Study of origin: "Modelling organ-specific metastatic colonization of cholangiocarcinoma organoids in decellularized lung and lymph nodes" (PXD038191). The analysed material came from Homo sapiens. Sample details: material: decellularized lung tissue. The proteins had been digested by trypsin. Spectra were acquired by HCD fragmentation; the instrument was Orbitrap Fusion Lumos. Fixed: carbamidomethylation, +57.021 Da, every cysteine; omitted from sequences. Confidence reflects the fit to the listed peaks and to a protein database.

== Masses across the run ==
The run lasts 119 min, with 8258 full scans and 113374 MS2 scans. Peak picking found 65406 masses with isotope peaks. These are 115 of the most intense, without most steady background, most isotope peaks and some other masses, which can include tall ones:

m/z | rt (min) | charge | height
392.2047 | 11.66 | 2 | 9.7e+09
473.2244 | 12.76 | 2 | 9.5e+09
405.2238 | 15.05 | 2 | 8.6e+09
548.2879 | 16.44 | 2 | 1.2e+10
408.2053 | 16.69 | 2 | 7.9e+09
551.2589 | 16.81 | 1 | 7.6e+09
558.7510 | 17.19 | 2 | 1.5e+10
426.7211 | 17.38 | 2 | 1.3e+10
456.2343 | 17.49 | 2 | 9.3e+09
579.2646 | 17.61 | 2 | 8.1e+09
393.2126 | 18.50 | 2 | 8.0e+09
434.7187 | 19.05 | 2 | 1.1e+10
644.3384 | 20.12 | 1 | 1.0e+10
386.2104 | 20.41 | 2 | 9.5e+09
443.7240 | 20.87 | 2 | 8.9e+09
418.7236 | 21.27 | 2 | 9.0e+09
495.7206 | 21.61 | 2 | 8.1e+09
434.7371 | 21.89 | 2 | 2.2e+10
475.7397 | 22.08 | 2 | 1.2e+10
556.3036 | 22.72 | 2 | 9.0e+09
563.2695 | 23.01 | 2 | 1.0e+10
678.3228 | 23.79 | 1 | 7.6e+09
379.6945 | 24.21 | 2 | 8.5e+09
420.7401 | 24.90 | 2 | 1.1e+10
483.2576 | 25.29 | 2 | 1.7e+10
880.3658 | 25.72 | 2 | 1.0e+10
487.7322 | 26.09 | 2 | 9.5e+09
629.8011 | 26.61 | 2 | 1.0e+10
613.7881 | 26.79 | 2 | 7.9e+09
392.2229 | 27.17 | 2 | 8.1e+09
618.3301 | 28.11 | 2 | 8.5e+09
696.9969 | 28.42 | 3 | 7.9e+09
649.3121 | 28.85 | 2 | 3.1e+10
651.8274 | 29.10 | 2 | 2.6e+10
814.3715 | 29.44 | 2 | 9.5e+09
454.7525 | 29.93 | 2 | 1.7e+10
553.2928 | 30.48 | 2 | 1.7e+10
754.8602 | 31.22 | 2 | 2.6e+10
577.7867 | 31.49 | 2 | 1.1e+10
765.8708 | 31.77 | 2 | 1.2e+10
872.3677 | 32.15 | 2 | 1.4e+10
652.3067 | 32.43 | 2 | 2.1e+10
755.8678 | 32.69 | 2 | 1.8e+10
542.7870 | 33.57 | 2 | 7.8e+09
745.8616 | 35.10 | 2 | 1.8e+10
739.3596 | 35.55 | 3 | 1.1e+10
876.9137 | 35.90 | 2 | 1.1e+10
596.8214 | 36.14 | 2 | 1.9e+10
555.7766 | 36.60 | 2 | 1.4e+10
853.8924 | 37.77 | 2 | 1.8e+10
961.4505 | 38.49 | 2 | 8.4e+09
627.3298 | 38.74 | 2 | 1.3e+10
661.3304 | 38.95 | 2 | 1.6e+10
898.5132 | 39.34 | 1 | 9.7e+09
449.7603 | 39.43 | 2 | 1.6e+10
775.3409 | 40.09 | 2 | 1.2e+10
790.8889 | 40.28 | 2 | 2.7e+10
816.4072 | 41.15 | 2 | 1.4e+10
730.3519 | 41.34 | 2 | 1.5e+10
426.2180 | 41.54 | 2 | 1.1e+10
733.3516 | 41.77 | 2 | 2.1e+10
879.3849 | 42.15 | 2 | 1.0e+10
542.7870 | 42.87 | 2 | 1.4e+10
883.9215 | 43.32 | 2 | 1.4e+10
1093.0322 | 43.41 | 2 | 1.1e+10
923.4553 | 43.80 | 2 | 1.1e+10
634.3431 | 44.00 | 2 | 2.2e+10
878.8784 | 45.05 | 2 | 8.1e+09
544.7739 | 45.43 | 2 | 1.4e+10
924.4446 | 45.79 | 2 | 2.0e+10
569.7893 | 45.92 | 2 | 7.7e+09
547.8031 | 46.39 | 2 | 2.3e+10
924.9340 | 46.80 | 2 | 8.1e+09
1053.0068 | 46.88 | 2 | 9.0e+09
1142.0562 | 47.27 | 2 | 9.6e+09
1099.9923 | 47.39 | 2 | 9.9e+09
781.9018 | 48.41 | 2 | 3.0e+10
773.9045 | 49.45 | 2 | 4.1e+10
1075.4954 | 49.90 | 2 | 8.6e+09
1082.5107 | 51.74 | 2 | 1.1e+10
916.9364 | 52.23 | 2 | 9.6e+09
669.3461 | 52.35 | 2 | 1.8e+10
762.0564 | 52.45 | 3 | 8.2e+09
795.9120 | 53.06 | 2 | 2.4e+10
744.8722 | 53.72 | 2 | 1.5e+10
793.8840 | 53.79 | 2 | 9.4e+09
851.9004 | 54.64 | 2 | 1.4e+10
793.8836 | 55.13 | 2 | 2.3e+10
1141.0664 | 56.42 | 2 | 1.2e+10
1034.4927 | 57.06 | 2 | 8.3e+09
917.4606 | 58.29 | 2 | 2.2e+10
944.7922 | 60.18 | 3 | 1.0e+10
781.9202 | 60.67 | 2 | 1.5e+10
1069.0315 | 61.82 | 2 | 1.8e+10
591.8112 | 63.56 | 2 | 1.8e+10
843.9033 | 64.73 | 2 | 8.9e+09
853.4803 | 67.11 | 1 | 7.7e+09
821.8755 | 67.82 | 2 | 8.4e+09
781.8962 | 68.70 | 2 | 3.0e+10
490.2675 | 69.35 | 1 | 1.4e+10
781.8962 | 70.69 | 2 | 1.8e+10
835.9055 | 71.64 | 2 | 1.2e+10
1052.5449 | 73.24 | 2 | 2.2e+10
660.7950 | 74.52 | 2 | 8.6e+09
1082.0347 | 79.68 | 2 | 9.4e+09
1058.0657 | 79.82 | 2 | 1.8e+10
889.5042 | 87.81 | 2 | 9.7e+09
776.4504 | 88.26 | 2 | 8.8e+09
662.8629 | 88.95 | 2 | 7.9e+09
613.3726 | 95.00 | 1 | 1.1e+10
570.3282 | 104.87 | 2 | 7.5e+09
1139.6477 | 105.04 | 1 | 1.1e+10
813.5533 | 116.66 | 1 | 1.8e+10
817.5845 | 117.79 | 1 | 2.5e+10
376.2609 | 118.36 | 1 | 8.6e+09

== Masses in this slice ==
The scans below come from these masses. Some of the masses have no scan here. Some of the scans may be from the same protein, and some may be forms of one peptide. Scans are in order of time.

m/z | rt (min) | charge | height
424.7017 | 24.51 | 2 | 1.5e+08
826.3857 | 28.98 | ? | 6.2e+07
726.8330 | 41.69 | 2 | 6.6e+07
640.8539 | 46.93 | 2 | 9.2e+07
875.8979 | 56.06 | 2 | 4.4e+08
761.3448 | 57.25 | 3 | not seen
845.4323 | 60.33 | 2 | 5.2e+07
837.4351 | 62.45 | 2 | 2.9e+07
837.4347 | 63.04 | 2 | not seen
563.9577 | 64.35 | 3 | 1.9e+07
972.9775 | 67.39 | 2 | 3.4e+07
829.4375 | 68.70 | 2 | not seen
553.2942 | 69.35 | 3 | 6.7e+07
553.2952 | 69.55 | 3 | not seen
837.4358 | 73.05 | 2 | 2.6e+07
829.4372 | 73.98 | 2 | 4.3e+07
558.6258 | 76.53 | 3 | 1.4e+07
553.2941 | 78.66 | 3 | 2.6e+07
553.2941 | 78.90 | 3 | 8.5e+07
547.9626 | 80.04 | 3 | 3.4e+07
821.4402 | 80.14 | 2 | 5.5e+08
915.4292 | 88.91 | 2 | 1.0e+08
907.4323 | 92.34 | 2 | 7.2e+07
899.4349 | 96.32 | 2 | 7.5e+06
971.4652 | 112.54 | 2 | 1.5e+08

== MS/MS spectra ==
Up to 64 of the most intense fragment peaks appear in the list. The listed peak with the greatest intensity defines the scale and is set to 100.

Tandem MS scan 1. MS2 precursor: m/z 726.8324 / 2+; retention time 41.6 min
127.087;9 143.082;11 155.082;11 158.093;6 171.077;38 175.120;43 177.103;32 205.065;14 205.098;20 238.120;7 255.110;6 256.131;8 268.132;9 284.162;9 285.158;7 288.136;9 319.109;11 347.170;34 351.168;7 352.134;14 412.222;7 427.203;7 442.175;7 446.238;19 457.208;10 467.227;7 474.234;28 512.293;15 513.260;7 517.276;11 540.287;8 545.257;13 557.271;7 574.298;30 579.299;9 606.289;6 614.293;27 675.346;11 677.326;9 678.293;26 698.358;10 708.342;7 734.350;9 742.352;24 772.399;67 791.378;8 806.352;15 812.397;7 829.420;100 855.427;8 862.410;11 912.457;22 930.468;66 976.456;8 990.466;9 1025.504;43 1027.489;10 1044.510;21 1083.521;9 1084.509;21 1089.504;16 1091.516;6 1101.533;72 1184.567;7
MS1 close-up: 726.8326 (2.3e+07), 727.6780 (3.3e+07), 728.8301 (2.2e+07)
Rank 1: GFM[Oxidation]GNTGPTGAVGDR
Confidence: almost certain
What each peak is: internal GP-CO at 127.09, internal GP at 155.08, y1-NH3 at 158.09, y1 at 175.12, a2 at 177.10, internal M[Oxidation]G at 205.07, b2 at 205.10, internal TGP-H2O at 238.12, internal TGP at 256.13, internal GAVG at 285.16, b3-CH4SO at 288.14, internal M[Oxidation]GN at 319.11, y3 at 347.17, b3 at 352.13, y4 at 446.24, y5 at 517.28, y6-NH3 at 557.27, y6 at 574.30, y7 at 675.35, y8 at 772.40, y9-NH3 at 812.40, y9 at 829.42, y10-H2O at 912.46, y10 at 930.47, y11-NH3 at 1027.49, y11 at 1044.51, y12-H2O at 1083.52, y12-NH3 at 1084.51, y12 at 1101.53, y13-CH4SO at 1184.57

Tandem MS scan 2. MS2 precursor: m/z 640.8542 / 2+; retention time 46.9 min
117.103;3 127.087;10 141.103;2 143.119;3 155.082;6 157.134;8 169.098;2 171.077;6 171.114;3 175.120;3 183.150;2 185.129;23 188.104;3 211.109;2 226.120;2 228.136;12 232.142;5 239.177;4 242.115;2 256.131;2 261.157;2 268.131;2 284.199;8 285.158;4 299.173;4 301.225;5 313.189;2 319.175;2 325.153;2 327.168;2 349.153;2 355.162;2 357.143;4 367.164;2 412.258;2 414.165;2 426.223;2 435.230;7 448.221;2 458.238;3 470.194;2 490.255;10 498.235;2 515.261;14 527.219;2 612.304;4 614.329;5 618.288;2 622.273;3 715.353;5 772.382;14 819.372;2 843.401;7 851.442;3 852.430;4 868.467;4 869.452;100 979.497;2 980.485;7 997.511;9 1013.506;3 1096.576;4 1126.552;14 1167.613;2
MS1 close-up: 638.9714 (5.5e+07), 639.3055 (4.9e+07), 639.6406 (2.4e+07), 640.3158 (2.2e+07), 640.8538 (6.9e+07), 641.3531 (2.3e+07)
Rank 1: IAVQPGTVGPQ[Deamidated]GR
Confidence: almost certain
What each peak is: internal PG-CO at 127.09, internal AV-CO at 143.12, internal PG at 155.08, a2 at 157.13, internal AV at 171.11, y1 at 175.12, b2 at 185.13, internal QP at 226.12, internal VQ at 228.14, y2 at 232.14, internal PGT at 256.13, b3 at 284.20, internal AVQ at 299.17, b4 at 412.26, y9-H2O 2+ at 426.22, y9 2+ at 435.23, y4 at 458.24, y10-H2O 2+ at 490.26, y5-NH3 at 498.24, y5 at 515.26, y6 at 614.33, y9-H2O at 851.44, y9-NH3 at 852.43, y9 at 869.45, y10-H2O at 979.50, y10-NH3 at 980.49, y10 at 997.51, y11 at 1096.58, y12 at 1167.61

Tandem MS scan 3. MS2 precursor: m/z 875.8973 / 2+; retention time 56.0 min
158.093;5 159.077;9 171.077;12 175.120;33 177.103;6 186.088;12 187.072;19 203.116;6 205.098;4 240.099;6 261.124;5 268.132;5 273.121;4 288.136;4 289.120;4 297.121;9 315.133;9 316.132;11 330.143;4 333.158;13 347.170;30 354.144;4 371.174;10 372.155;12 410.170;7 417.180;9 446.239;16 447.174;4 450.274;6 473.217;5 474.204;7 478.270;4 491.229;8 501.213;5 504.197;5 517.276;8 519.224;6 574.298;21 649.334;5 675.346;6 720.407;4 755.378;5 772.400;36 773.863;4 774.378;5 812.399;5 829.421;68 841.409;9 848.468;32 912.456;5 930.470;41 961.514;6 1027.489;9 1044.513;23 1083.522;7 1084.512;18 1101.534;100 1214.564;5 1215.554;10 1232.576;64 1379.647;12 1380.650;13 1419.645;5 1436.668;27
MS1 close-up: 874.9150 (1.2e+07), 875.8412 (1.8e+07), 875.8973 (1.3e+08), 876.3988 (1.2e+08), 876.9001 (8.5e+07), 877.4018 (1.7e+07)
Compared with scan 1, the neutral mass is about 298.13 Da heavier. Shared peaks include that scan's y5, y6, y7, y8, y9, y10, y11 and y12.
Rank 1: GEQGFMGNTGPTGAVGDR
Confidence: almost certain
What each peak is: y1-NH3 at 158.09, a2 at 159.08, y1 at 175.12, internal GF-CO at 177.10, internal QG at 186.09, b2 at 187.07, internal GF at 205.10, y2-NH3 at 273.12, b3-H2O at 297.12, b3 at 315.13, y3-NH3 at 330.14, internal QGF at 333.16, y3 at 347.17, b4-H2O at 354.14, b4 at 372.16, y4 at 446.24, a5 at 491.23, b5-H2O at 501.21, y5 at 517.28, b5 at 519.22, y6 at 574.30, y7 at 675.35, y8-NH3 at 755.38, y8 at 772.40, y16-H2O 2+ at 773.86, y9-NH3 at 812.40, y9 at 829.42, y10-H2O at 912.46, y10 at 930.47, y11-NH3 at 1027.49, y11 at 1044.51, y12-H2O at 1083.52, y12-NH3 at 1084.51, y12 at 1101.53, y13-H2O at 1214.56, y13-NH3 at 1215.55, y13 at 1232.58, y14 at 1379.65, y14 iso1 at 1380.65, y15-NH3 at 1419.65, y15 at 1436.67

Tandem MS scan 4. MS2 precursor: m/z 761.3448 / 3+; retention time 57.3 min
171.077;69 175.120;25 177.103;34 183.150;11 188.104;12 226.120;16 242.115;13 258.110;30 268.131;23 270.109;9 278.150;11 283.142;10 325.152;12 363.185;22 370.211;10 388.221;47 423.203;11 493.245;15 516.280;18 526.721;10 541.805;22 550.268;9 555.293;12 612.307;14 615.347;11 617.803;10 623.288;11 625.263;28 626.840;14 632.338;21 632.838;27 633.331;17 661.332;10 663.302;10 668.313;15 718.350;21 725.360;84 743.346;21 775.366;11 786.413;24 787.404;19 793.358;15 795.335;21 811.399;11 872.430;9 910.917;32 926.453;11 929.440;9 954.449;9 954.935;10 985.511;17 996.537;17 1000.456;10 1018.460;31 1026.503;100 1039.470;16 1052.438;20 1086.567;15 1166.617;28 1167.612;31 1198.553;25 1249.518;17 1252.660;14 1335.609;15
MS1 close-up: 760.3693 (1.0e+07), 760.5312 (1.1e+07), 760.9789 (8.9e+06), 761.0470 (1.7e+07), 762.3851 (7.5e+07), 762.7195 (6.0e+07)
Rank 1: GFP[Oxidation]GSP[Oxidation]GSDIHGDPGFP[Oxidation]GPPGER
Confidence: more likely than not
What each peak is: y1 at 175.12, a2 at 177.10, internal P[Oxidation]GS at 258.11, internal P[Oxidation]GP at 268.13, internal GDP at 270.11, y5 2+ at 278.15, y7 2+ at 363.19, internal DIHG at 423.20, y5 at 555.29, y6 at 612.31, y13 2+ at 668.31, y7 at 725.36, y8 at 872.43, y18 2+ at 910.92, y9 at 929.44, y10 at 1026.50, y21 2+ at 1039.47, y12 at 1198.55, y13 at 1335.61

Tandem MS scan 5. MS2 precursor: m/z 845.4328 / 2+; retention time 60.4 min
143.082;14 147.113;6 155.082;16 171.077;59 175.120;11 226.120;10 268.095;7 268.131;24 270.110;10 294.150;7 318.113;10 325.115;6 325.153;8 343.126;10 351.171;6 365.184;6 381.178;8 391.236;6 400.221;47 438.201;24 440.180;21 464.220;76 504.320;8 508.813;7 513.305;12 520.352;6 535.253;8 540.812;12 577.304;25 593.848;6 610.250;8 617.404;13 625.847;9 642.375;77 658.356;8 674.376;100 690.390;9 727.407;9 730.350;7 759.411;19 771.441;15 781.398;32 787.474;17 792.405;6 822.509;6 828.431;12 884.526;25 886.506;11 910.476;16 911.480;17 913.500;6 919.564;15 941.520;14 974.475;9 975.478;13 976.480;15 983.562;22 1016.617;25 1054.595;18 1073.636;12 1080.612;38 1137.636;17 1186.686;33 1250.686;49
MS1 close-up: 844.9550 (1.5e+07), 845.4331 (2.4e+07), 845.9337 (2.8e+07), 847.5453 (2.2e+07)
Rank 1: GDP[Oxidation]GPP[Oxidation]GPPPVILP[Oxidation]GM[Oxidation]K
Confidence: more likely than not
What each peak is: y1 at 147.11, b3-H2O at 268.10, internal P[Oxidation]GP at 268.13, y2 at 294.15, internal P[Oxidation]GM[Oxidation] at 318.11, b4-H2O at 325.12, internal GPP[Oxidation]G at 325.15, b4 at 343.13, y3 at 351.17, internal PP[Oxidation]GP at 365.18, internal P[Oxidation]GPP[Oxidation] at 381.18, internal PPPV at 391.24, y4-CH4SO at 400.22, internal P[Oxidation]GPP[Oxidation]G at 438.20, b5 at 440.18, y4 at 464.22, internal PPPVI at 504.32, y10-CH4SO 2+ at 508.81, y5-CH4SO at 513.31, internal PPVIL at 520.35, internal P[Oxidation]GPP[Oxidation]GP at 535.25, y10 2+ at 540.81, y5 at 577.30, y12-CH4SO 2+ at 593.85, b7 at 610.25, internal PPPVIL at 617.40, y12 2+ at 625.85, y13-CH4SO 2+ at 642.38, y13 2+ at 674.38, y6 at 690.39, y15-CH4SO 2+ at 727.41, y15 2+ at 759.41, y8-CH4SO at 822.51, y8 at 886.51, y9-CH4SO at 919.56, y9 at 983.56, y10-CH4SO at 1016.62, y11-CH4SO at 1073.64, y10 at 1080.61, y11 at 1137.64, y12-CH4SO at 1186.69, y12 at 1250.69

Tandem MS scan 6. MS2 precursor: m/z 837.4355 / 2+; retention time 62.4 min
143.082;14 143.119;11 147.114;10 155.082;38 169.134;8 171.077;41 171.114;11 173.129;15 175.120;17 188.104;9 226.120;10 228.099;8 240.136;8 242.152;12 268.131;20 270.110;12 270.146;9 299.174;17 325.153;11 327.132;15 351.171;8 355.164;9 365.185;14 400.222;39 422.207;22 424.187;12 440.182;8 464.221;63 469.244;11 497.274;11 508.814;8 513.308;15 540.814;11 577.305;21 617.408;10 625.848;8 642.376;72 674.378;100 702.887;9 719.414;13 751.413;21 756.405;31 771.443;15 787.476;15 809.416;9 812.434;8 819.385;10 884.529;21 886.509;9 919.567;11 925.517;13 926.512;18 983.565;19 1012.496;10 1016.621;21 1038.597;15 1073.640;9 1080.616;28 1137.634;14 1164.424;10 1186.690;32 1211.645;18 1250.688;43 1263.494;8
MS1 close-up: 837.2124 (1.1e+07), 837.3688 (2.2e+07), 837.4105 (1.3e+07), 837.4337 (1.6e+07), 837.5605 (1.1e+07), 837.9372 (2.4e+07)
Rank 1: GDPGPP[Oxidation]GPPPVILP[Oxidation]GM[Oxidation]K
Confidence: highly likely
What each peak is: y1 at 147.11, internal GPP[Oxidation] at 268.13, b3 at 270.11, internal GPP[Oxidation]G at 325.15, b4 at 327.13, y3 at 351.17, internal PGPP[Oxidation] at 365.19, y4-CH4SO at 400.22, internal PGPP[Oxidation]G at 422.21, b5 at 424.19, y4 at 464.22, y10-CH4SO 2+ at 508.81, y5-CH4SO at 513.31, y10 2+ at 540.81, y5 at 577.31, internal PPPVIL at 617.41, y12 2+ at 625.85, y13-CH4SO 2+ at 642.38, y13 2+ at 674.38, y14 2+ at 702.89, y15-CH4SO 2+ at 719.41, y15 2+ at 751.41, y8 at 886.51, y9-CH4SO at 919.57, y9 at 983.57, y10-CH4SO at 1016.62, y11-CH4SO at 1073.64, y10 at 1080.62, y11 at 1137.63, y12-CH4SO at 1186.69, y12 at 1250.69

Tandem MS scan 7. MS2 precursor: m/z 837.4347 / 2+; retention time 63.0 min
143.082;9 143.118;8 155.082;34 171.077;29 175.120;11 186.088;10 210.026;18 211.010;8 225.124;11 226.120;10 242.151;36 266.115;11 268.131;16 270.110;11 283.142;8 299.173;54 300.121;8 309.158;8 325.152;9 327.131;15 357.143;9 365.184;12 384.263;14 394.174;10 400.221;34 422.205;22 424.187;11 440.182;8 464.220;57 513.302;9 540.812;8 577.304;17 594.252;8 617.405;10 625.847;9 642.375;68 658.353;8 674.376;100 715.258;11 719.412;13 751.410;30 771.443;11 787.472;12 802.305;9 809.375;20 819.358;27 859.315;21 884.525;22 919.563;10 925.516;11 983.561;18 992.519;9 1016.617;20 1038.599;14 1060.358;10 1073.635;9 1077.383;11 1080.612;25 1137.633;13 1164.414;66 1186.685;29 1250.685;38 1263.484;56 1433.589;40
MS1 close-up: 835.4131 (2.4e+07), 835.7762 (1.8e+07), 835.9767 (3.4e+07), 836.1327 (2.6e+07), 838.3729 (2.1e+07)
The same precursor as scan 6. Recurring here: that scan's y9, y10, y10 2+, y11, y12, y12 2+, y13 2+ and y15 2+.
Rank 1: GDPGPP[Oxidation]GPPPVILP[Oxidation]GM[Oxidation]K
Confidence: more likely than not
What each peak is: internal GPP[Oxidation] at 268.13, b3 at 270.11, internal GPP[Oxidation]G at 325.15, b4 at 327.13, internal PGPP[Oxidation] at 365.18, y4-CH4SO at 400.22, internal PGPP[Oxidation]G at 422.21, b5 at 424.19, y4 at 464.22, y5-CH4SO at 513.30, y10 2+ at 540.81, y5 at 577.30, b7 at 594.25, internal PPPVIL at 617.41, y12 2+ at 625.85, y13-CH4SO 2+ at 642.38, y13 2+ at 674.38, y15-CH4SO 2+ at 719.41, y15 2+ at 751.41, y9-CH4SO at 919.56, y9 at 983.56, y10-CH4SO at 1016.62, y11-CH4SO at 1073.64, y10 at 1080.61, y11 at 1137.63, y12-CH4SO at 1186.69, y12 at 1250.69

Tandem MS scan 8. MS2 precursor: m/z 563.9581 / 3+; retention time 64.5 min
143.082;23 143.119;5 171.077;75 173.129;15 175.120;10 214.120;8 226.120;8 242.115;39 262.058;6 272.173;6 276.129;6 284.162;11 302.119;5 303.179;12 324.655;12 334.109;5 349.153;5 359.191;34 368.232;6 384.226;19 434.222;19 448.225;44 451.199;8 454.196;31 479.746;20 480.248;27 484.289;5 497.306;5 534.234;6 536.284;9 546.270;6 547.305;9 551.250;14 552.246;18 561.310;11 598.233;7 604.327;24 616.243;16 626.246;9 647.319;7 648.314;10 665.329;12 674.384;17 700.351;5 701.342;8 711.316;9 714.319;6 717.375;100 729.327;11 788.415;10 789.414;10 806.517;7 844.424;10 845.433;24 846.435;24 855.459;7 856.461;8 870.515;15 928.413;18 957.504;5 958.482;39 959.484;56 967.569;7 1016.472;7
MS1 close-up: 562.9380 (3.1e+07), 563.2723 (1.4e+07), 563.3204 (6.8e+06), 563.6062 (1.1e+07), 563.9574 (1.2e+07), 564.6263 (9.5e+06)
Rank 1: GDP[Oxidation]GP[Oxidation]P[Oxidation]GPPPVILP[Oxidation]GMK
Confidence: less likely
Could also be: GDP[Oxidation]GP[Oxidation]P[Oxidation]GPPPVILPGM[Oxidation]K (less likely)
What each peak is (best match): y4 at 448.23, y9 2+ at 484.29, y5 at 561.31, b7 at 626.25, precursor 2+ at 845.43, y8 at 870.52, y9 at 967.57, b11 at 1016.47

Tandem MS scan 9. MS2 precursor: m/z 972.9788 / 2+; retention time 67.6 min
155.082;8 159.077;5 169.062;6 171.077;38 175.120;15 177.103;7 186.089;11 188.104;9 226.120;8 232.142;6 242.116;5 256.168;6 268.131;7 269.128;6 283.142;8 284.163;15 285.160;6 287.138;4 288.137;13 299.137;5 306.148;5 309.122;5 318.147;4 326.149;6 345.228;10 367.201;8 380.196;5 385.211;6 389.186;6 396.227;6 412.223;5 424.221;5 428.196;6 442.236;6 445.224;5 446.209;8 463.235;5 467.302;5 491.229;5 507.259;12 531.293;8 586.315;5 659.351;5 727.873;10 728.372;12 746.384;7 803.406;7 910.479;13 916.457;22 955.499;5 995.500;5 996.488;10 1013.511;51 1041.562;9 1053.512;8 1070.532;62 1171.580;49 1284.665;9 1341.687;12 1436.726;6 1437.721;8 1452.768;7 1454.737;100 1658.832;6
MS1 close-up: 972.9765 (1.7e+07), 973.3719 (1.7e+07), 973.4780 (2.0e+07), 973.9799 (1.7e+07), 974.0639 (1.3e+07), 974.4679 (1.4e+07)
Rank 1: GQTGFP[Oxidation]GLTGPP[Oxidation]GSQGELGR
Confidence: highly likely
What each peak is: internal GP at 155.08, internal TG at 159.08, b2-NH3 at 169.06, internal P[Oxidation]G at 171.08, y1 at 175.12, b2 at 186.09, y2 at 232.14, internal GPP[Oxidation] at 268.13, b3-H2O at 269.13, internal P[Oxidation]GL at 284.16, b3 at 287.14, internal TGF-H2O at 288.14, internal TGF at 306.15, internal GFP[Oxidation] at 318.15, b4-H2O at 326.15, y3 at 345.23, internal P[Oxidation]GLT at 385.21, internal P[Oxidation]GLTG at 442.24, a5 at 463.24, b5 at 491.23, y10 2+ at 507.26, y5 at 531.29, y6 at 659.35, y15 2+ at 727.87, y7-H2O at 728.37, y7 at 746.38, y8 at 803.41, y9 at 916.46, y10-H2O at 995.50, y10-NH3 at 996.49, y10 at 1013.51, y11-NH3 at 1053.51, y11 at 1070.53, y12 at 1171.58, y13 at 1284.67, y14 at 1341.69, y15-H2O at 1436.73, y15-NH3 at 1437.72, y15 at 1454.74, y17 at 1658.83

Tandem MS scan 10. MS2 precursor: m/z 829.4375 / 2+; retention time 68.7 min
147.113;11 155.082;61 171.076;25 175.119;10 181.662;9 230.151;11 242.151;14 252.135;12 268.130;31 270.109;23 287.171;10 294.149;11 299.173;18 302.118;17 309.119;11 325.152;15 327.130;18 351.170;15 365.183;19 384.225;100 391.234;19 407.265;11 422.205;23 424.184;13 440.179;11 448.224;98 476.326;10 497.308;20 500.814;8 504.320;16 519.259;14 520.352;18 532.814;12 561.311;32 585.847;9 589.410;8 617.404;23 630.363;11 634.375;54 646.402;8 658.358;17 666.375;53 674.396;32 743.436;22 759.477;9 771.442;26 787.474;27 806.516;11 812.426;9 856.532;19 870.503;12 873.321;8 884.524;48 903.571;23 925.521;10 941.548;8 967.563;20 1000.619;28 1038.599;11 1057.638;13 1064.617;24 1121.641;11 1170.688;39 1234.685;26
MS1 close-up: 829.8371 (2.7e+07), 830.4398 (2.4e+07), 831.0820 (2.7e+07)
Compared with scan 6, the neutral mass is about 16.00 Da lighter. The peaks in common include that scan's b3, b4, b5, y1 and y3. Shifted by that mass, divided by the ion's charge: scan 6's y4 to 448.22, y5 to 561.31, y9 to 967.56, y10 to 1064.62, y10 2+ to 532.81.
Rank 1: GDPGPP[Oxidation]GPPPVILPGM[Oxidation]K
Confidence: more likely than not
Could also be: GDPGPP[Oxidation]GPPPVILP[Oxidation]GMK (less likely)
What each peak is (best match): y1 at 147.11, y2-CH4SO at 230.15, internal PGP at 252.14, internal GPP[Oxidation] at 268.13, b3 at 270.11, y3-CH4SO at 287.17, y2 at 294.15, internal PGM[Oxidation] at 302.12, b4-H2O at 309.12, internal GPP[Oxidation]G at 325.15, b4 at 327.13, y3 at 351.17, internal PGPP[Oxidation] at 365.18, y4-CH4SO at 384.23, internal PPPV at 391.23, internal PPVI at 407.27, internal PGPP[Oxidation]G at 422.21, b5 at 424.18, y4 at 448.22, y5-CH4SO at 497.31, y10-CH4SO 2+ at 500.81, internal PPPVI at 504.32, internal PGPP[Oxidation]GP at 519.26, internal PPVIL at 520.35, y10 2+ at 532.81, y5 at 561.31, internal PPPVIL at 617.40, y13-CH4SO 2+ at 634.38, y13 2+ at 666.38, y6 at 674.40, y8-CH4SO at 806.52, y9-CH4SO at 903.57, y9 at 967.56, y10-CH4SO at 1000.62, y11-CH4SO at 1057.64, y10 at 1064.62, y11 at 1121.64, y12-CH4SO at 1170.69, y12 at 1234.69

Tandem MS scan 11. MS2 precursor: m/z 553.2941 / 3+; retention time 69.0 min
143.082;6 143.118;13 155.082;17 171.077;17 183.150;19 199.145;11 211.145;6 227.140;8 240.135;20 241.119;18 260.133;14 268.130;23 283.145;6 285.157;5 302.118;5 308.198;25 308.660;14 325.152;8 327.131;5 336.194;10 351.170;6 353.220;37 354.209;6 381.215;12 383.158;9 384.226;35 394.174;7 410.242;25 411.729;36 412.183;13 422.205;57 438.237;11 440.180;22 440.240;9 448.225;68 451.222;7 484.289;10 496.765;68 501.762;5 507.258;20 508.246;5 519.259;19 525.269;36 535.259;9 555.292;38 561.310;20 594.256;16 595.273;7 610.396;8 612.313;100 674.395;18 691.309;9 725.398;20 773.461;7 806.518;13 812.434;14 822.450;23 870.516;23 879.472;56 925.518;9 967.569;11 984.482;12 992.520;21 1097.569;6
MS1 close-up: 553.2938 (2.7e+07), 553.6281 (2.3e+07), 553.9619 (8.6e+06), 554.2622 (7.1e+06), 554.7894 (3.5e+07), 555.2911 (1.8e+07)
Rank 1: GDPGPP[Oxidation]GPPPVILPGM[Oxidation]K
Confidence: less likely
Could also be: GDPGPP[Oxidation]GPPPVILP[Oxidation]GMK (less likely); GDP[Oxidation]GPPGPPPVILPGM[Oxidation]K (less likely); GDPGP[Oxidation]PGPPPVILPGM[Oxidation]K (less likely)
What each peak is (best match): b4 at 327.13, y3 at 351.17, y4-CH4SO at 384.23, y4 at 448.23, y9 2+ at 484.29, y5 at 561.31, b7 at 594.26, y6-CH4SO at 610.40, y6 at 674.40, b8 at 691.31, y7 at 773.46, y8-CH4SO at 806.52, y8 at 870.52, y9 at 967.57, b11 at 984.48, b12 at 1097.57

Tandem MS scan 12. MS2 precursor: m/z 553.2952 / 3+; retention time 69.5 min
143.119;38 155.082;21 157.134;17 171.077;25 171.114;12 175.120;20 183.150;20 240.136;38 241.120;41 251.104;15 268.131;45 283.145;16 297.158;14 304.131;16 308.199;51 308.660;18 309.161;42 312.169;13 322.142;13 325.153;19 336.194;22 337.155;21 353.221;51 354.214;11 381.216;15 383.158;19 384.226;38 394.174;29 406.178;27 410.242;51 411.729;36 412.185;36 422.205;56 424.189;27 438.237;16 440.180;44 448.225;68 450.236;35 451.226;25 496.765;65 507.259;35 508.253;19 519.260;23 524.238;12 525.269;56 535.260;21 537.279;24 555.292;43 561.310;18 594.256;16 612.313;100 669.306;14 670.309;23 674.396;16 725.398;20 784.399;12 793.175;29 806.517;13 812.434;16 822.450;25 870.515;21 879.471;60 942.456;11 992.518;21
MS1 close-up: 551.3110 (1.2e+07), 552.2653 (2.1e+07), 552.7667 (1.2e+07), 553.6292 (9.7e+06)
Rank 1: GDPGPP[Oxidation]GPPPVILP[Oxidation]GMK
Confidence: less likely
Could also be: GDP[Oxidation]GPPGPPPVILP[Oxidation]GMK (less likely)
What each peak is (best match): b5-H2O at 406.18, b5 at 424.19, y4 at 448.23, y5 at 561.31, b7 at 594.26, y6 at 674.40, y8 at 870.52

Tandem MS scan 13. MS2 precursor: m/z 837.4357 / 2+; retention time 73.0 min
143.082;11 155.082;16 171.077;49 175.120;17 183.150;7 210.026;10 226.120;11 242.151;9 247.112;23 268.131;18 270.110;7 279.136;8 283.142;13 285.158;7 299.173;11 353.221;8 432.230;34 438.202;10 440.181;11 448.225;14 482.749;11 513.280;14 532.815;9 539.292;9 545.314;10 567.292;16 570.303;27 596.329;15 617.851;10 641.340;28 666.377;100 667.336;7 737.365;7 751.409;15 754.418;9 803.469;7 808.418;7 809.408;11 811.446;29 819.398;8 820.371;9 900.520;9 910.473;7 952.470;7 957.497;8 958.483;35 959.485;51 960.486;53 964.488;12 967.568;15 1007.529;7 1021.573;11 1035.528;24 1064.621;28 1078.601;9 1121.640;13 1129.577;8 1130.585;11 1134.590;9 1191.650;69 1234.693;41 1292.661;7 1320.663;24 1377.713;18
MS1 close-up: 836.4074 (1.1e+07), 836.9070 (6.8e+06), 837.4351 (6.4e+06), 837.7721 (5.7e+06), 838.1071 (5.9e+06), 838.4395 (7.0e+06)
Rank 1: GDP[Oxidation]GPP[Oxidation]GPP[Oxidation]PVILPGMK
Confidence: less likely
Could also be: GDP[Oxidation]GPP[Oxidation]GPPP[Oxidation]VILPGMK (less likely); GDP[Oxidation]GPP[Oxidation]GPPPVILP[Oxidation]GMK (less likely)
What each peak is (best match): internal P[Oxidation]GP at 268.13, y4 at 432.23, internal P[Oxidation]GPP[Oxidation]G at 438.20, b5 at 440.18, y10 2+ at 532.82, y5 at 545.31, y12 2+ at 617.85, y13 2+ at 666.38, y15 2+ at 751.41, y9 at 967.57, y10 at 1064.62, y11 at 1121.64, y12 at 1234.69

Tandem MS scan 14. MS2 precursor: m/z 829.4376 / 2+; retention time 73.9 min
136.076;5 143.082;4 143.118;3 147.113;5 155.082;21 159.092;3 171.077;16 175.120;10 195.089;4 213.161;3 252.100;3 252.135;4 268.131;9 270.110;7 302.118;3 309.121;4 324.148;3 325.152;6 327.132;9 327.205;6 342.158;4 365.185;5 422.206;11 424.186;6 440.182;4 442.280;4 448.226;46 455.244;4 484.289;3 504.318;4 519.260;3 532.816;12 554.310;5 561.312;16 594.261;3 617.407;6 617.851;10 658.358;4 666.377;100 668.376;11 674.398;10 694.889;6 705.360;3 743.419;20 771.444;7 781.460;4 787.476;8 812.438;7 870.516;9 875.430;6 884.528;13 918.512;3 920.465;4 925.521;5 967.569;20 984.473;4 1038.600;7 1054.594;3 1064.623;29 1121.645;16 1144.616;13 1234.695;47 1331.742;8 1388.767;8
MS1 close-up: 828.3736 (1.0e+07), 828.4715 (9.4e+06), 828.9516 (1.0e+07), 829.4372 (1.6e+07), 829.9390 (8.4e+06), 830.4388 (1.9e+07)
Relative to scan 6, this peptide measures about 16.00 Da lighter. Recurring here: that scan's b3, b4, b5 and y1. Shifted by that mass: that scan's y4 to 448.23, y5 to 561.31, y8 to 870.52, y9 to 967.57, y10 to 1064.62.
Rank 1: GDPGPP[Oxidation]GPPPVILP[Oxidation]GMK
Confidence: more likely than not
Could also be: GDPGPP[Oxidation]GPPPVILPGM[Oxidation]K (less likely)
What each peak is (best match): internal P[Oxidation]G-CO at 143.08, y1 at 147.11, internal PG at 155.08, internal P[Oxidation]G at 171.08, internal VI at 213.16, b3-H2O at 252.10, internal PGP at 252.14, internal GPP[Oxidation] at 268.13, b3 at 270.11, internal P[Oxidation]GM at 302.12, b4-H2O at 309.12, internal GPP[Oxidation]G at 325.15, b4 at 327.13, internal PGPP[Oxidation] at 365.19, internal PGPP[Oxidation]G at 422.21, b5 at 424.19, y4 at 448.23, y9 2+ at 484.29, internal PPPVI at 504.32, internal PGPP[Oxidation]GP at 519.26, y10 2+ at 532.82, y5 at 561.31, b7 at 594.26, internal PPPVIL at 617.41, y12 2+ at 617.85, y13 2+ at 666.38, y6 at 674.40, y14 2+ at 694.89, y15 2+ at 743.42, y8 at 870.52, y9 at 967.57, y10 at 1064.62, y11 at 1121.65, y12 at 1234.70, y13 at 1331.74, y14 at 1388.77

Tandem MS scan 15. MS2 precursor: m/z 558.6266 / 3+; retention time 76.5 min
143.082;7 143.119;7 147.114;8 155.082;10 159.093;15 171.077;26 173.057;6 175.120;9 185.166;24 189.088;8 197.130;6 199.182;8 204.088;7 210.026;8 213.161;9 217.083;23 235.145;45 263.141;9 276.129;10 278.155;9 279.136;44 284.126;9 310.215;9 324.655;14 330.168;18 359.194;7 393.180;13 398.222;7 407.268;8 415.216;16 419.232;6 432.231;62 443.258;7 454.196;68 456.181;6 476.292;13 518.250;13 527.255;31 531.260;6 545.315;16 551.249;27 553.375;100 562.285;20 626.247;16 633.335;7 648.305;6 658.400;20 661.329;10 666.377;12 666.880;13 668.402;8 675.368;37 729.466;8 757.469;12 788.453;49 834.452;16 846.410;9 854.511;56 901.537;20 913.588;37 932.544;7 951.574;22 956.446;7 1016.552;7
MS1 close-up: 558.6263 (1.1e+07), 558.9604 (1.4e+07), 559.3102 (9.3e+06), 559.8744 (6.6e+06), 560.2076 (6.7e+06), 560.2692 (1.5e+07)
Rank 1: GDP[Oxidation]GP[Oxidation]P[Oxidation]GPPPVILPGMK
Confidence: more likely than not
What each peak is: y1 at 147.11, b2 at 173.06, y2 at 278.16, internal P[Oxidation]GP[Oxidation] at 284.13, internal PVI at 310.22, internal PPVI at 407.27, y4 at 432.23, internal P[Oxidation]GP[Oxidation]P[Oxidation]G at 454.20, b5 at 456.18, y9 2+ at 476.29, y5 at 545.32, internal P[Oxidation]GP[Oxidation]P[Oxidation]GP at 551.25, b7 at 626.25, y6 at 658.40, y13 2+ at 666.38, y13 2+ iso1 at 666.88, y7 at 757.47, y9 at 951.57

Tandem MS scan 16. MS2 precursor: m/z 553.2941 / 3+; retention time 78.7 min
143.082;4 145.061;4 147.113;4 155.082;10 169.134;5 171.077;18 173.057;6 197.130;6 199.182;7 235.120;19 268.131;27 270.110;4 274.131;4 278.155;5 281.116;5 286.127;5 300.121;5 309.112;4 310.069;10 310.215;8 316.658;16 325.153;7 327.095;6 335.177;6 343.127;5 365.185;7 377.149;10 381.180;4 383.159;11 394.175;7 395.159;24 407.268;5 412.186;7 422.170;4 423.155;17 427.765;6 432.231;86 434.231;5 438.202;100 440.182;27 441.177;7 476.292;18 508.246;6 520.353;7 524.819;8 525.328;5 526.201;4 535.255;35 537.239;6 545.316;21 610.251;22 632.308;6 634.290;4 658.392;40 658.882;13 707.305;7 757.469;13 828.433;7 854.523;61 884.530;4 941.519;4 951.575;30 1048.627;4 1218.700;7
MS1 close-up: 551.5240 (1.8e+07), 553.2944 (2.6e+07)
Rank 1: GDP[Oxidation]GPP[Oxidation]GPPPVILPGMK
Confidence: more likely than not
What each peak is: internal P[Oxidation]G-CO at 143.08, a2 at 145.06, y1 at 147.11, internal GP at 155.08, internal PV-CO at 169.13, internal P[Oxidation]G at 171.08, b2 at 173.06, internal PV at 197.13, internal P[Oxidation]GP at 268.13, y2 at 278.16, internal PVI at 310.22, internal GPP[Oxidation]G at 325.15, y3 at 335.18, b4 at 343.13, internal PP[Oxidation]GP at 365.19, internal P[Oxidation]GPP[Oxidation] at 381.18, internal DP[Oxidation]GP at 383.16, internal PPVI at 407.27, a5 at 412.19, b5-H2O at 422.17, y8 2+ at 427.77, y4 at 432.23, internal P[Oxidation]GPP[Oxidation]G at 438.20, b5 at 440.18, y9 2+ at 476.29, internal PPVIL at 520.35, y10 2+ at 524.82, internal P[Oxidation]GPP[Oxidation]GP at 535.26, y5 at 545.32, b7 at 610.25, b8 at 707.31, y7 at 757.47, y8 at 854.52, y9 at 951.58, y10 at 1048.63, y12 at 1218.70

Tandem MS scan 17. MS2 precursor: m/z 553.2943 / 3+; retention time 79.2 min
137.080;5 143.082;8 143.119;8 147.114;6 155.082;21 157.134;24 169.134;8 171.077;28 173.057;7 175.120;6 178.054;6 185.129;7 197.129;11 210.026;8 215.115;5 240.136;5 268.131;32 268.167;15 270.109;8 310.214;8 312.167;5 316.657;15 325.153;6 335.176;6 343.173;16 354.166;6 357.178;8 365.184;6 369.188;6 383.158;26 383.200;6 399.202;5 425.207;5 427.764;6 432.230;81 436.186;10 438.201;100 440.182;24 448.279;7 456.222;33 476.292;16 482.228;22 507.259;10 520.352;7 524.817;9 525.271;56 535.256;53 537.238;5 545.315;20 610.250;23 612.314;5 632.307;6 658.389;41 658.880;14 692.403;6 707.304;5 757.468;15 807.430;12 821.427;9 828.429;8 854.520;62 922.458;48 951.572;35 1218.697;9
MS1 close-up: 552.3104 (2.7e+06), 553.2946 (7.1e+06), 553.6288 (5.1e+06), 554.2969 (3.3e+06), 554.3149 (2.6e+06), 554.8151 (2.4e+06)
Rank 1: GDP[Oxidation]GPP[Oxidation]GPPPVILPGMK
Confidence: about even
Could also be: GDPGP[Oxidation]P[Oxidation]GPPPVILPGMK (less likely)
What each peak is (best match): y1 at 147.11, b2 at 173.06, internal P[Oxidation]GP at 268.13, internal LPG at 268.17, internal PVI at 310.21, internal GPP[Oxidation]G at 325.15, y3 at 335.18, internal PP[Oxidation]GP at 365.18, internal DP[Oxidation]GP at 383.16, y8 2+ at 427.76, y4 at 432.23, internal P[Oxidation]GPP[Oxidation]G at 438.20, b5 at 440.18, y9 2+ at 476.29, internal PPVIL at 520.35, y10 2+ at 524.82, internal P[Oxidation]GPP[Oxidation]GP at 535.26, y5 at 545.32, b7 at 610.25, b8 at 707.30, y7 at 757.47, y8 at 854.52, y9 at 951.57, y12 at 1218.70

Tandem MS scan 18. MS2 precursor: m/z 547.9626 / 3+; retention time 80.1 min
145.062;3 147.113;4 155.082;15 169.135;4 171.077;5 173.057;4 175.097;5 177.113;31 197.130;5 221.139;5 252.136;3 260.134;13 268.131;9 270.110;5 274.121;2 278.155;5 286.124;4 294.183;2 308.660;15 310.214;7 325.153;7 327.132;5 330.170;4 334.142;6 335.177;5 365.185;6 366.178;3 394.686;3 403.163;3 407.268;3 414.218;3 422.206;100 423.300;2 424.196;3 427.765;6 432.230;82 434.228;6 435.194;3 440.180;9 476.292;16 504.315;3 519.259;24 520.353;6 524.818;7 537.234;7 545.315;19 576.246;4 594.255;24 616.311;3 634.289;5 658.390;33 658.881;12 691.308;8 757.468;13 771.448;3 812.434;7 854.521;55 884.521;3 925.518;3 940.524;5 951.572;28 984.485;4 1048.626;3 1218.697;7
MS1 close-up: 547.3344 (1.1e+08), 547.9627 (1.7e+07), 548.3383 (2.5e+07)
Relative to scan 6, the neutral mass is about 31.99 Da lighter. Recurring here: that scan's b3, b4 and y1. Shifted by that mass: scan 6's y4 to 432.23, y5 to 545.32, y8 to 854.52, y9 to 951.57, y10 to 1048.63.
Rank 1: GDPGPP[Oxidation]GPPPVILPGMK
Confidence: more likely than not
What each peak is: a2 at 145.06, y1 at 147.11, internal PG at 155.08, internal PV-CO at 169.14, internal P[Oxidation]G at 171.08, b2 at 173.06, internal PV at 197.13, internal PGP at 252.14, internal GPP[Oxidation] at 268.13, b3 at 270.11, y2 at 278.16, internal PGM at 286.12, internal PPV at 294.18, internal PVI at 310.21, internal GPP[Oxidation]G at 325.15, b4 at 327.13, y3 at 335.18, internal PGPP[Oxidation] at 365.19, internal PPVI at 407.27, y4-H2O at 414.22, internal PGPP[Oxidation]G at 422.21, internal PVIL at 423.30, y8 2+ at 427.77, y4 at 432.23, y9 2+ at 476.29, internal PGPP[Oxidation]GP at 519.26, internal PPVIL at 520.35, y10 2+ at 524.82, b6 at 537.23, y5 at 545.32, b7-H2O at 576.25, b7 at 594.26, b8 at 691.31, y7 at 757.47, y8 at 854.52, y9 at 951.57, b11 at 984.49, y10 at 1048.63, y12 at 1218.70

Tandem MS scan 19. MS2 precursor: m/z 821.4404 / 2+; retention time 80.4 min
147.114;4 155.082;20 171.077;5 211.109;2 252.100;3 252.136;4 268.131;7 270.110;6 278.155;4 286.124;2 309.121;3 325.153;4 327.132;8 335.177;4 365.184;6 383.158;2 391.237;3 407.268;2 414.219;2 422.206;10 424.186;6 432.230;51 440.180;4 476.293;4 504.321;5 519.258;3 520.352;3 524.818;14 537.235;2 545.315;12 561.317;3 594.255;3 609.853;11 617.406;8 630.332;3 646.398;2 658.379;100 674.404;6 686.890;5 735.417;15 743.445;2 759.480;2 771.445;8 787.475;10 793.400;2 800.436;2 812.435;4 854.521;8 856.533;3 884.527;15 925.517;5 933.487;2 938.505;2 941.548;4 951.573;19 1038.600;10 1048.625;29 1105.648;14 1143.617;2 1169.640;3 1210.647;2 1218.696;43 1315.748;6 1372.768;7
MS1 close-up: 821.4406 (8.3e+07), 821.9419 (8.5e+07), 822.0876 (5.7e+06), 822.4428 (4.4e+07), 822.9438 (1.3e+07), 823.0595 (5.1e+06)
Against scan 6, the neutral mass is about 31.99 Da lighter. Recurring here: scan 6's b3, b4, b5 and y1. Shifted by that mass: that scan's y4 to 432.23, y5 to 545.32, y8 to 854.52, y9 to 951.57, y10 to 1048.63.
Rank 1: GDPGPP[Oxidation]GPPPVILPGMK
Confidence: highly likely
What each peak is: y1 at 147.11, internal PG at 155.08, internal P[Oxidation]G at 171.08, internal PP[Oxidation] at 211.11, b3-H2O at 252.10, internal PGP at 252.14, internal GPP[Oxidation] at 268.13, b3 at 270.11, y2 at 278.16, internal PGM at 286.12, b4-H2O at 309.12, internal GPP[Oxidation]G at 325.15, b4 at 327.13, y3 at 335.18, internal PGPP[Oxidation] at 365.18, internal PPPV at 391.24, internal PPVI at 407.27, y4-H2O at 414.22, internal PGPP[Oxidation]G at 422.21, b5 at 424.19, y4 at 432.23, y9 2+ at 476.29, internal PPPVI at 504.32, internal PGPP[Oxidation]GP at 519.26, internal PPVIL at 520.35, y10 2+ at 524.82, b6 at 537.24, y5 at 545.32, b7 at 594.26, y12 2+ at 609.85, internal PPPVIL at 617.41, y13 2+ at 658.38, y14 2+ at 686.89, y15 2+ at 735.42, precursor-H2O 2+ at 812.44, y8 at 854.52, y9 at 951.57, y10 at 1048.63, y11 at 1105.65, b13 at 1210.65, y12 at 1218.70, y13 at 1315.75, y14 at 1372.77

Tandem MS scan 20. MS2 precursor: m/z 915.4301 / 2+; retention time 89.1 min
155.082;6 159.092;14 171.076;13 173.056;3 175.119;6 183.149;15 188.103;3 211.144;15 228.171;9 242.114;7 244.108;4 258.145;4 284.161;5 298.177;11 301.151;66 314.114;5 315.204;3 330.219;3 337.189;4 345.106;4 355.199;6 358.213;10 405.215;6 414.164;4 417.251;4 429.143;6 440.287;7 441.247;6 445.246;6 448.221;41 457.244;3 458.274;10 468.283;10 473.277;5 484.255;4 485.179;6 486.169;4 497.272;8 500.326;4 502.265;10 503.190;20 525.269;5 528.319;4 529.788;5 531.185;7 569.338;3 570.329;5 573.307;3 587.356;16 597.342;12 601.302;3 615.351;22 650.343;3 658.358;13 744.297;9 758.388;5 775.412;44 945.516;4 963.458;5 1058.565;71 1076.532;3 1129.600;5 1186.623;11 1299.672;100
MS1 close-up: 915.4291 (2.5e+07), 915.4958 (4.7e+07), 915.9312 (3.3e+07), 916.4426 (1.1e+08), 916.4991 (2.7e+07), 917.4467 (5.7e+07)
Rank 1: GDDGWP[Oxidation]GAP[Oxidation]GLP[Oxidation]GFP[Oxidation]GLR
Confidence: more likely than not
What each peak is: immonium W at 159.09, internal P[Oxidation]G at 171.08, b2 at 173.06, y1 at 175.12, internal P[Oxidation]GA at 242.11, internal GW at 244.11, internal P[Oxidation]GL at 284.16, b4 at 345.11, internal AP[Oxidation]GL at 355.20, y4-NH3 at 441.25, y4 at 458.27, a5 at 503.19, internal P[Oxidation]GAP[Oxidation]GL at 525.27, y10 2+ at 529.79, b5 at 531.19, internal P[Oxidation]GLP[Oxidation]GF at 601.30, y13 2+ at 650.34, y7-NH3 at 758.39, y7 at 775.41, y9 at 945.52, y10 at 1058.57, y11 at 1129.60, y12 at 1186.62, y13 at 1299.67

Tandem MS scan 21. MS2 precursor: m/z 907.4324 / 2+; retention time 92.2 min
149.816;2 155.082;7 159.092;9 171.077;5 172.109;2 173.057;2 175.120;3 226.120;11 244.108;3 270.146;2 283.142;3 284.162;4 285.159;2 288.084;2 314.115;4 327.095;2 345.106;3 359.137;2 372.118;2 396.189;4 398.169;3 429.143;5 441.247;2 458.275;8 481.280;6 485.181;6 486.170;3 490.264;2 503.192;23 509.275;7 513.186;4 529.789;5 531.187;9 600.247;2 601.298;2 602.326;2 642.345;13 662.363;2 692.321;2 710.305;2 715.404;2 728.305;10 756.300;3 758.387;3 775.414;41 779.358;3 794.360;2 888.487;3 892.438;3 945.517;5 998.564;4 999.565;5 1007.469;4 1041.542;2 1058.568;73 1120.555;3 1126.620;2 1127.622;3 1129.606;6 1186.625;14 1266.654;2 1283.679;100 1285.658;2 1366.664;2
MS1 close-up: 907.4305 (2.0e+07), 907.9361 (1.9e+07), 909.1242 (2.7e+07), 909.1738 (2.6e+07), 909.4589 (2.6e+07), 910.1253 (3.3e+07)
Rank 1: GDDGWPGAP[Oxidation]GLP[Oxidation]GFP[Oxidation]GLR
Confidence: more likely than not
What each peak is: internal PG at 155.08, immonium W at 159.09, internal P[Oxidation]G at 171.08, b2 at 173.06, y1 at 175.12, internal PGA at 226.12, internal GW at 244.11, internal P[Oxidation]GL at 284.16, b3 at 288.08, b4-H2O at 327.10, b4 at 345.11, internal DGW at 359.14, internal PGAP[Oxidation]G at 396.19, y4-NH3 at 441.25, y4 at 458.28, a5 at 503.19, internal PGAP[Oxidation]GL at 509.28, y10 2+ at 529.79, b5 at 531.19, internal P[Oxidation]GLP[Oxidation]GF at 601.30, y13 2+ at 642.35, y6 at 662.36, a8 at 728.31, b8 at 756.30, y7-NH3 at 758.39, y7 at 775.41, y9 at 945.52, y10-NH3 at 1041.54, y10 at 1058.57, y11 at 1129.61, y12 at 1186.63, y13-NH3 at 1266.65, y13 at 1283.68

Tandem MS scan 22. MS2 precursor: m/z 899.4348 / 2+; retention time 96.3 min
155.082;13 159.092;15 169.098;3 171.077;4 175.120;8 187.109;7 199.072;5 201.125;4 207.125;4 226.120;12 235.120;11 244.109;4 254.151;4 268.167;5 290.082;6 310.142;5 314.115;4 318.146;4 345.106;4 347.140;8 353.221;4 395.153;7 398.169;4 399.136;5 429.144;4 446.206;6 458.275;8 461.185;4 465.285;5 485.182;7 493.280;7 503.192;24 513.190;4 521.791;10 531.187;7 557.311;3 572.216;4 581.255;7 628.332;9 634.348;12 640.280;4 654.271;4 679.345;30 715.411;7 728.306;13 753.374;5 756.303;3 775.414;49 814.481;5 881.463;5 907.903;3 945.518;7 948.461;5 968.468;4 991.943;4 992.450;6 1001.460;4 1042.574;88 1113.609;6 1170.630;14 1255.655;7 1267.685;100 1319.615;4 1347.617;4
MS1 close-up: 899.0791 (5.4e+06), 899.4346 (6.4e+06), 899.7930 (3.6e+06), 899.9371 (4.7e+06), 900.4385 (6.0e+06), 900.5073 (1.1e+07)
Rank 1: GDDGWPGAPGLP[Oxidation]GFP[Oxidation]GLR
Confidence: more likely than not
What each peak is: internal PG at 155.08, immonium W at 159.09, internal AP at 169.10, internal P[Oxidation]G at 171.08, y1 at 175.12, internal PGA at 226.12, internal GW at 244.11, internal PGL at 268.17, internal P[Oxidation]GF at 318.15, b4 at 345.11, y4 at 458.28, internal PGAPGL at 493.28, a5 at 503.19, y10 2+ at 521.79, b5 at 531.19, y11 2+ at 557.31, y13 2+ at 634.35, a8 at 728.31, b8 at 756.30, y7 at 775.41, y9 at 945.52, y10 at 1042.57, y11 at 1113.61, y12 at 1170.63, y13 at 1267.69

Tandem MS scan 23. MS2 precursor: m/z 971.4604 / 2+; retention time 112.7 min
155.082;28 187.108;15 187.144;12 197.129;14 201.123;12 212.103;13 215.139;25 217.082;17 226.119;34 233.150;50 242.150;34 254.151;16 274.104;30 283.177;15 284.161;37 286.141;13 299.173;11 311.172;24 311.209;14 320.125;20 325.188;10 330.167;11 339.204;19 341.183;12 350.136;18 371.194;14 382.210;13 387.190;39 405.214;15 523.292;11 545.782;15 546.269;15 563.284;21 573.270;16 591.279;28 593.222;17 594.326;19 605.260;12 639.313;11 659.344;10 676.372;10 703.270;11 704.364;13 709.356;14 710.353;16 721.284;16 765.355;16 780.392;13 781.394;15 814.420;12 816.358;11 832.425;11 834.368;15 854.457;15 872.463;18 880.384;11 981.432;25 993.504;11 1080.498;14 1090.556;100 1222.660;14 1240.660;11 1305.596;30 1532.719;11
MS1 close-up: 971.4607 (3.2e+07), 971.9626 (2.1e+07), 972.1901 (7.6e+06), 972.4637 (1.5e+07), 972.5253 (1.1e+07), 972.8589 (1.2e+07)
Rank 1: AGLYGEIGATGDFGDIGDTI
Confidence: highly likely
What each peak is: y2-H2O at 215.14, y2 at 233.15, b3 at 242.15, internal TGD at 274.10, internal GDI at 286.14, internal GDF at 320.13, y3-H2O at 330.17, internal YGE at 350.14, internal EIGA at 371.19, y4-H2O at 387.19, b4 at 405.21, a6 at 563.28, b6-H2O at 573.27, b6 at 591.28, a7 at 676.37, b7 at 704.36, b9 at 832.43

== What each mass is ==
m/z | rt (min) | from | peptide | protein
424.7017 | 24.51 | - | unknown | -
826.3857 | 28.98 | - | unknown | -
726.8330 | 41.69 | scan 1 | GFM[Oxidation]GNTGPTGAVGDR | COL4A2
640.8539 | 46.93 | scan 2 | IAVQPGTVGPQ[Deamidated]GR | COL4A2
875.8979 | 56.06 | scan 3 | GEQGFMGNTGPTGAVGDR | COL4A2
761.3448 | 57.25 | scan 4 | GFP[Oxidation]GSP[Oxidation]GSDIHGDPGFP[Oxidation]GPPGER (uncertain) | COL4A2, if the peptide is right
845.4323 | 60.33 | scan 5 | GDP[Oxidation]GPP[Oxidation]GPPPVILP[Oxidation]GM[Oxidation]K (uncertain) | COL4A2, if the peptide is right
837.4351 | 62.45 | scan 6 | GDPGPP[Oxidation]GPPPVILP[Oxidation]GM[Oxidation]K | COL4A2
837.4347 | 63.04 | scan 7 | GDPGPP[Oxidation]GPPPVILP[Oxidation]GM[Oxidation]K (uncertain) | COL4A2, if the peptide is right
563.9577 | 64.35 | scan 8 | GDP[Oxidation]GP[Oxidation]P[Oxidation]GPPPVILP[Oxidation]GMK (only a guess) | COL4A2, if the peptide is right
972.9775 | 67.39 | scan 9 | GQTGFP[Oxidation]GLTGPP[Oxidation]GSQGELGR | COL4A2
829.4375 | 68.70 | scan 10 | GDPGPP[Oxidation]GPPPVILPGM[Oxidation]K (site uncertain) | COL4A2
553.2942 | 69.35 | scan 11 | GDPGPP[Oxidation]GPPPVILPGM[Oxidation]K (only a guess) | COL4A2, if the peptide is right
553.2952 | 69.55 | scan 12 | GDPGPP[Oxidation]GPPPVILP[Oxidation]GMK (only a guess) | COL4A2, if the peptide is right
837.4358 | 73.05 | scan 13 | GDP[Oxidation]GPP[Oxidation]GPP[Oxidation]PVILPGMK (only a guess) | COL4A2, if the peptide is right
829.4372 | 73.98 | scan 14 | GDPGPP[Oxidation]GPPPVILP[Oxidation]GMK (uncertain) | COL4A2, if the peptide is right
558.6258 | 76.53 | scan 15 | GDP[Oxidation]GP[Oxidation]P[Oxidation]GPPPVILPGMK (uncertain) | COL4A2, if the peptide is right
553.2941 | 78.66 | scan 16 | GDP[Oxidation]GPP[Oxidation]GPPPVILPGMK (uncertain) | COL4A2, if the peptide is right
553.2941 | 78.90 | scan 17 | GDP[Oxidation]GPP[Oxidation]GPPPVILPGMK (uncertain) | COL4A2, if the peptide is right
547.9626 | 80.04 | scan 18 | GDPGPP[Oxidation]GPPPVILPGMK (uncertain) | COL4A2, if the peptide is right
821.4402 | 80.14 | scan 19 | GDPGPP[Oxidation]GPPPVILPGMK | COL4A2
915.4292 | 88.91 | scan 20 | GDDGWP[Oxidation]GAP[Oxidation]GLP[Oxidation]GFP[Oxidation]GLR (uncertain) | COL4A2, if the peptide is right
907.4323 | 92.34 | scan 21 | GDDGWPGAP[Oxidation]GLP[Oxidation]GFP[Oxidation]GLR (uncertain) | COL4A2, if the peptide is right
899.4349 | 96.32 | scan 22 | GDDGWPGAPGLP[Oxidation]GFP[Oxidation]GLR (uncertain) | COL4A2, if the peptide is right
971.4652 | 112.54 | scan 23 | AGLYGEIGATGDFGDIGDTI | COL4A2

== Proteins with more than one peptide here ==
- Scans 1, 2, 3, 6, 9, 10, 19 and 23: 6 peptides of Collagen alpha-2(IV) chain (COL4A2, P08572). These scans cover residues 971-987, 1078-1097, 1149-1168, 1350-1367 and 1397-1409 of its 1712 residues. Scans 4, 5, 7, 8, 11, 12, 13, 14, 15, 16, 17, 18, 20, 21 and 22 may belong here too.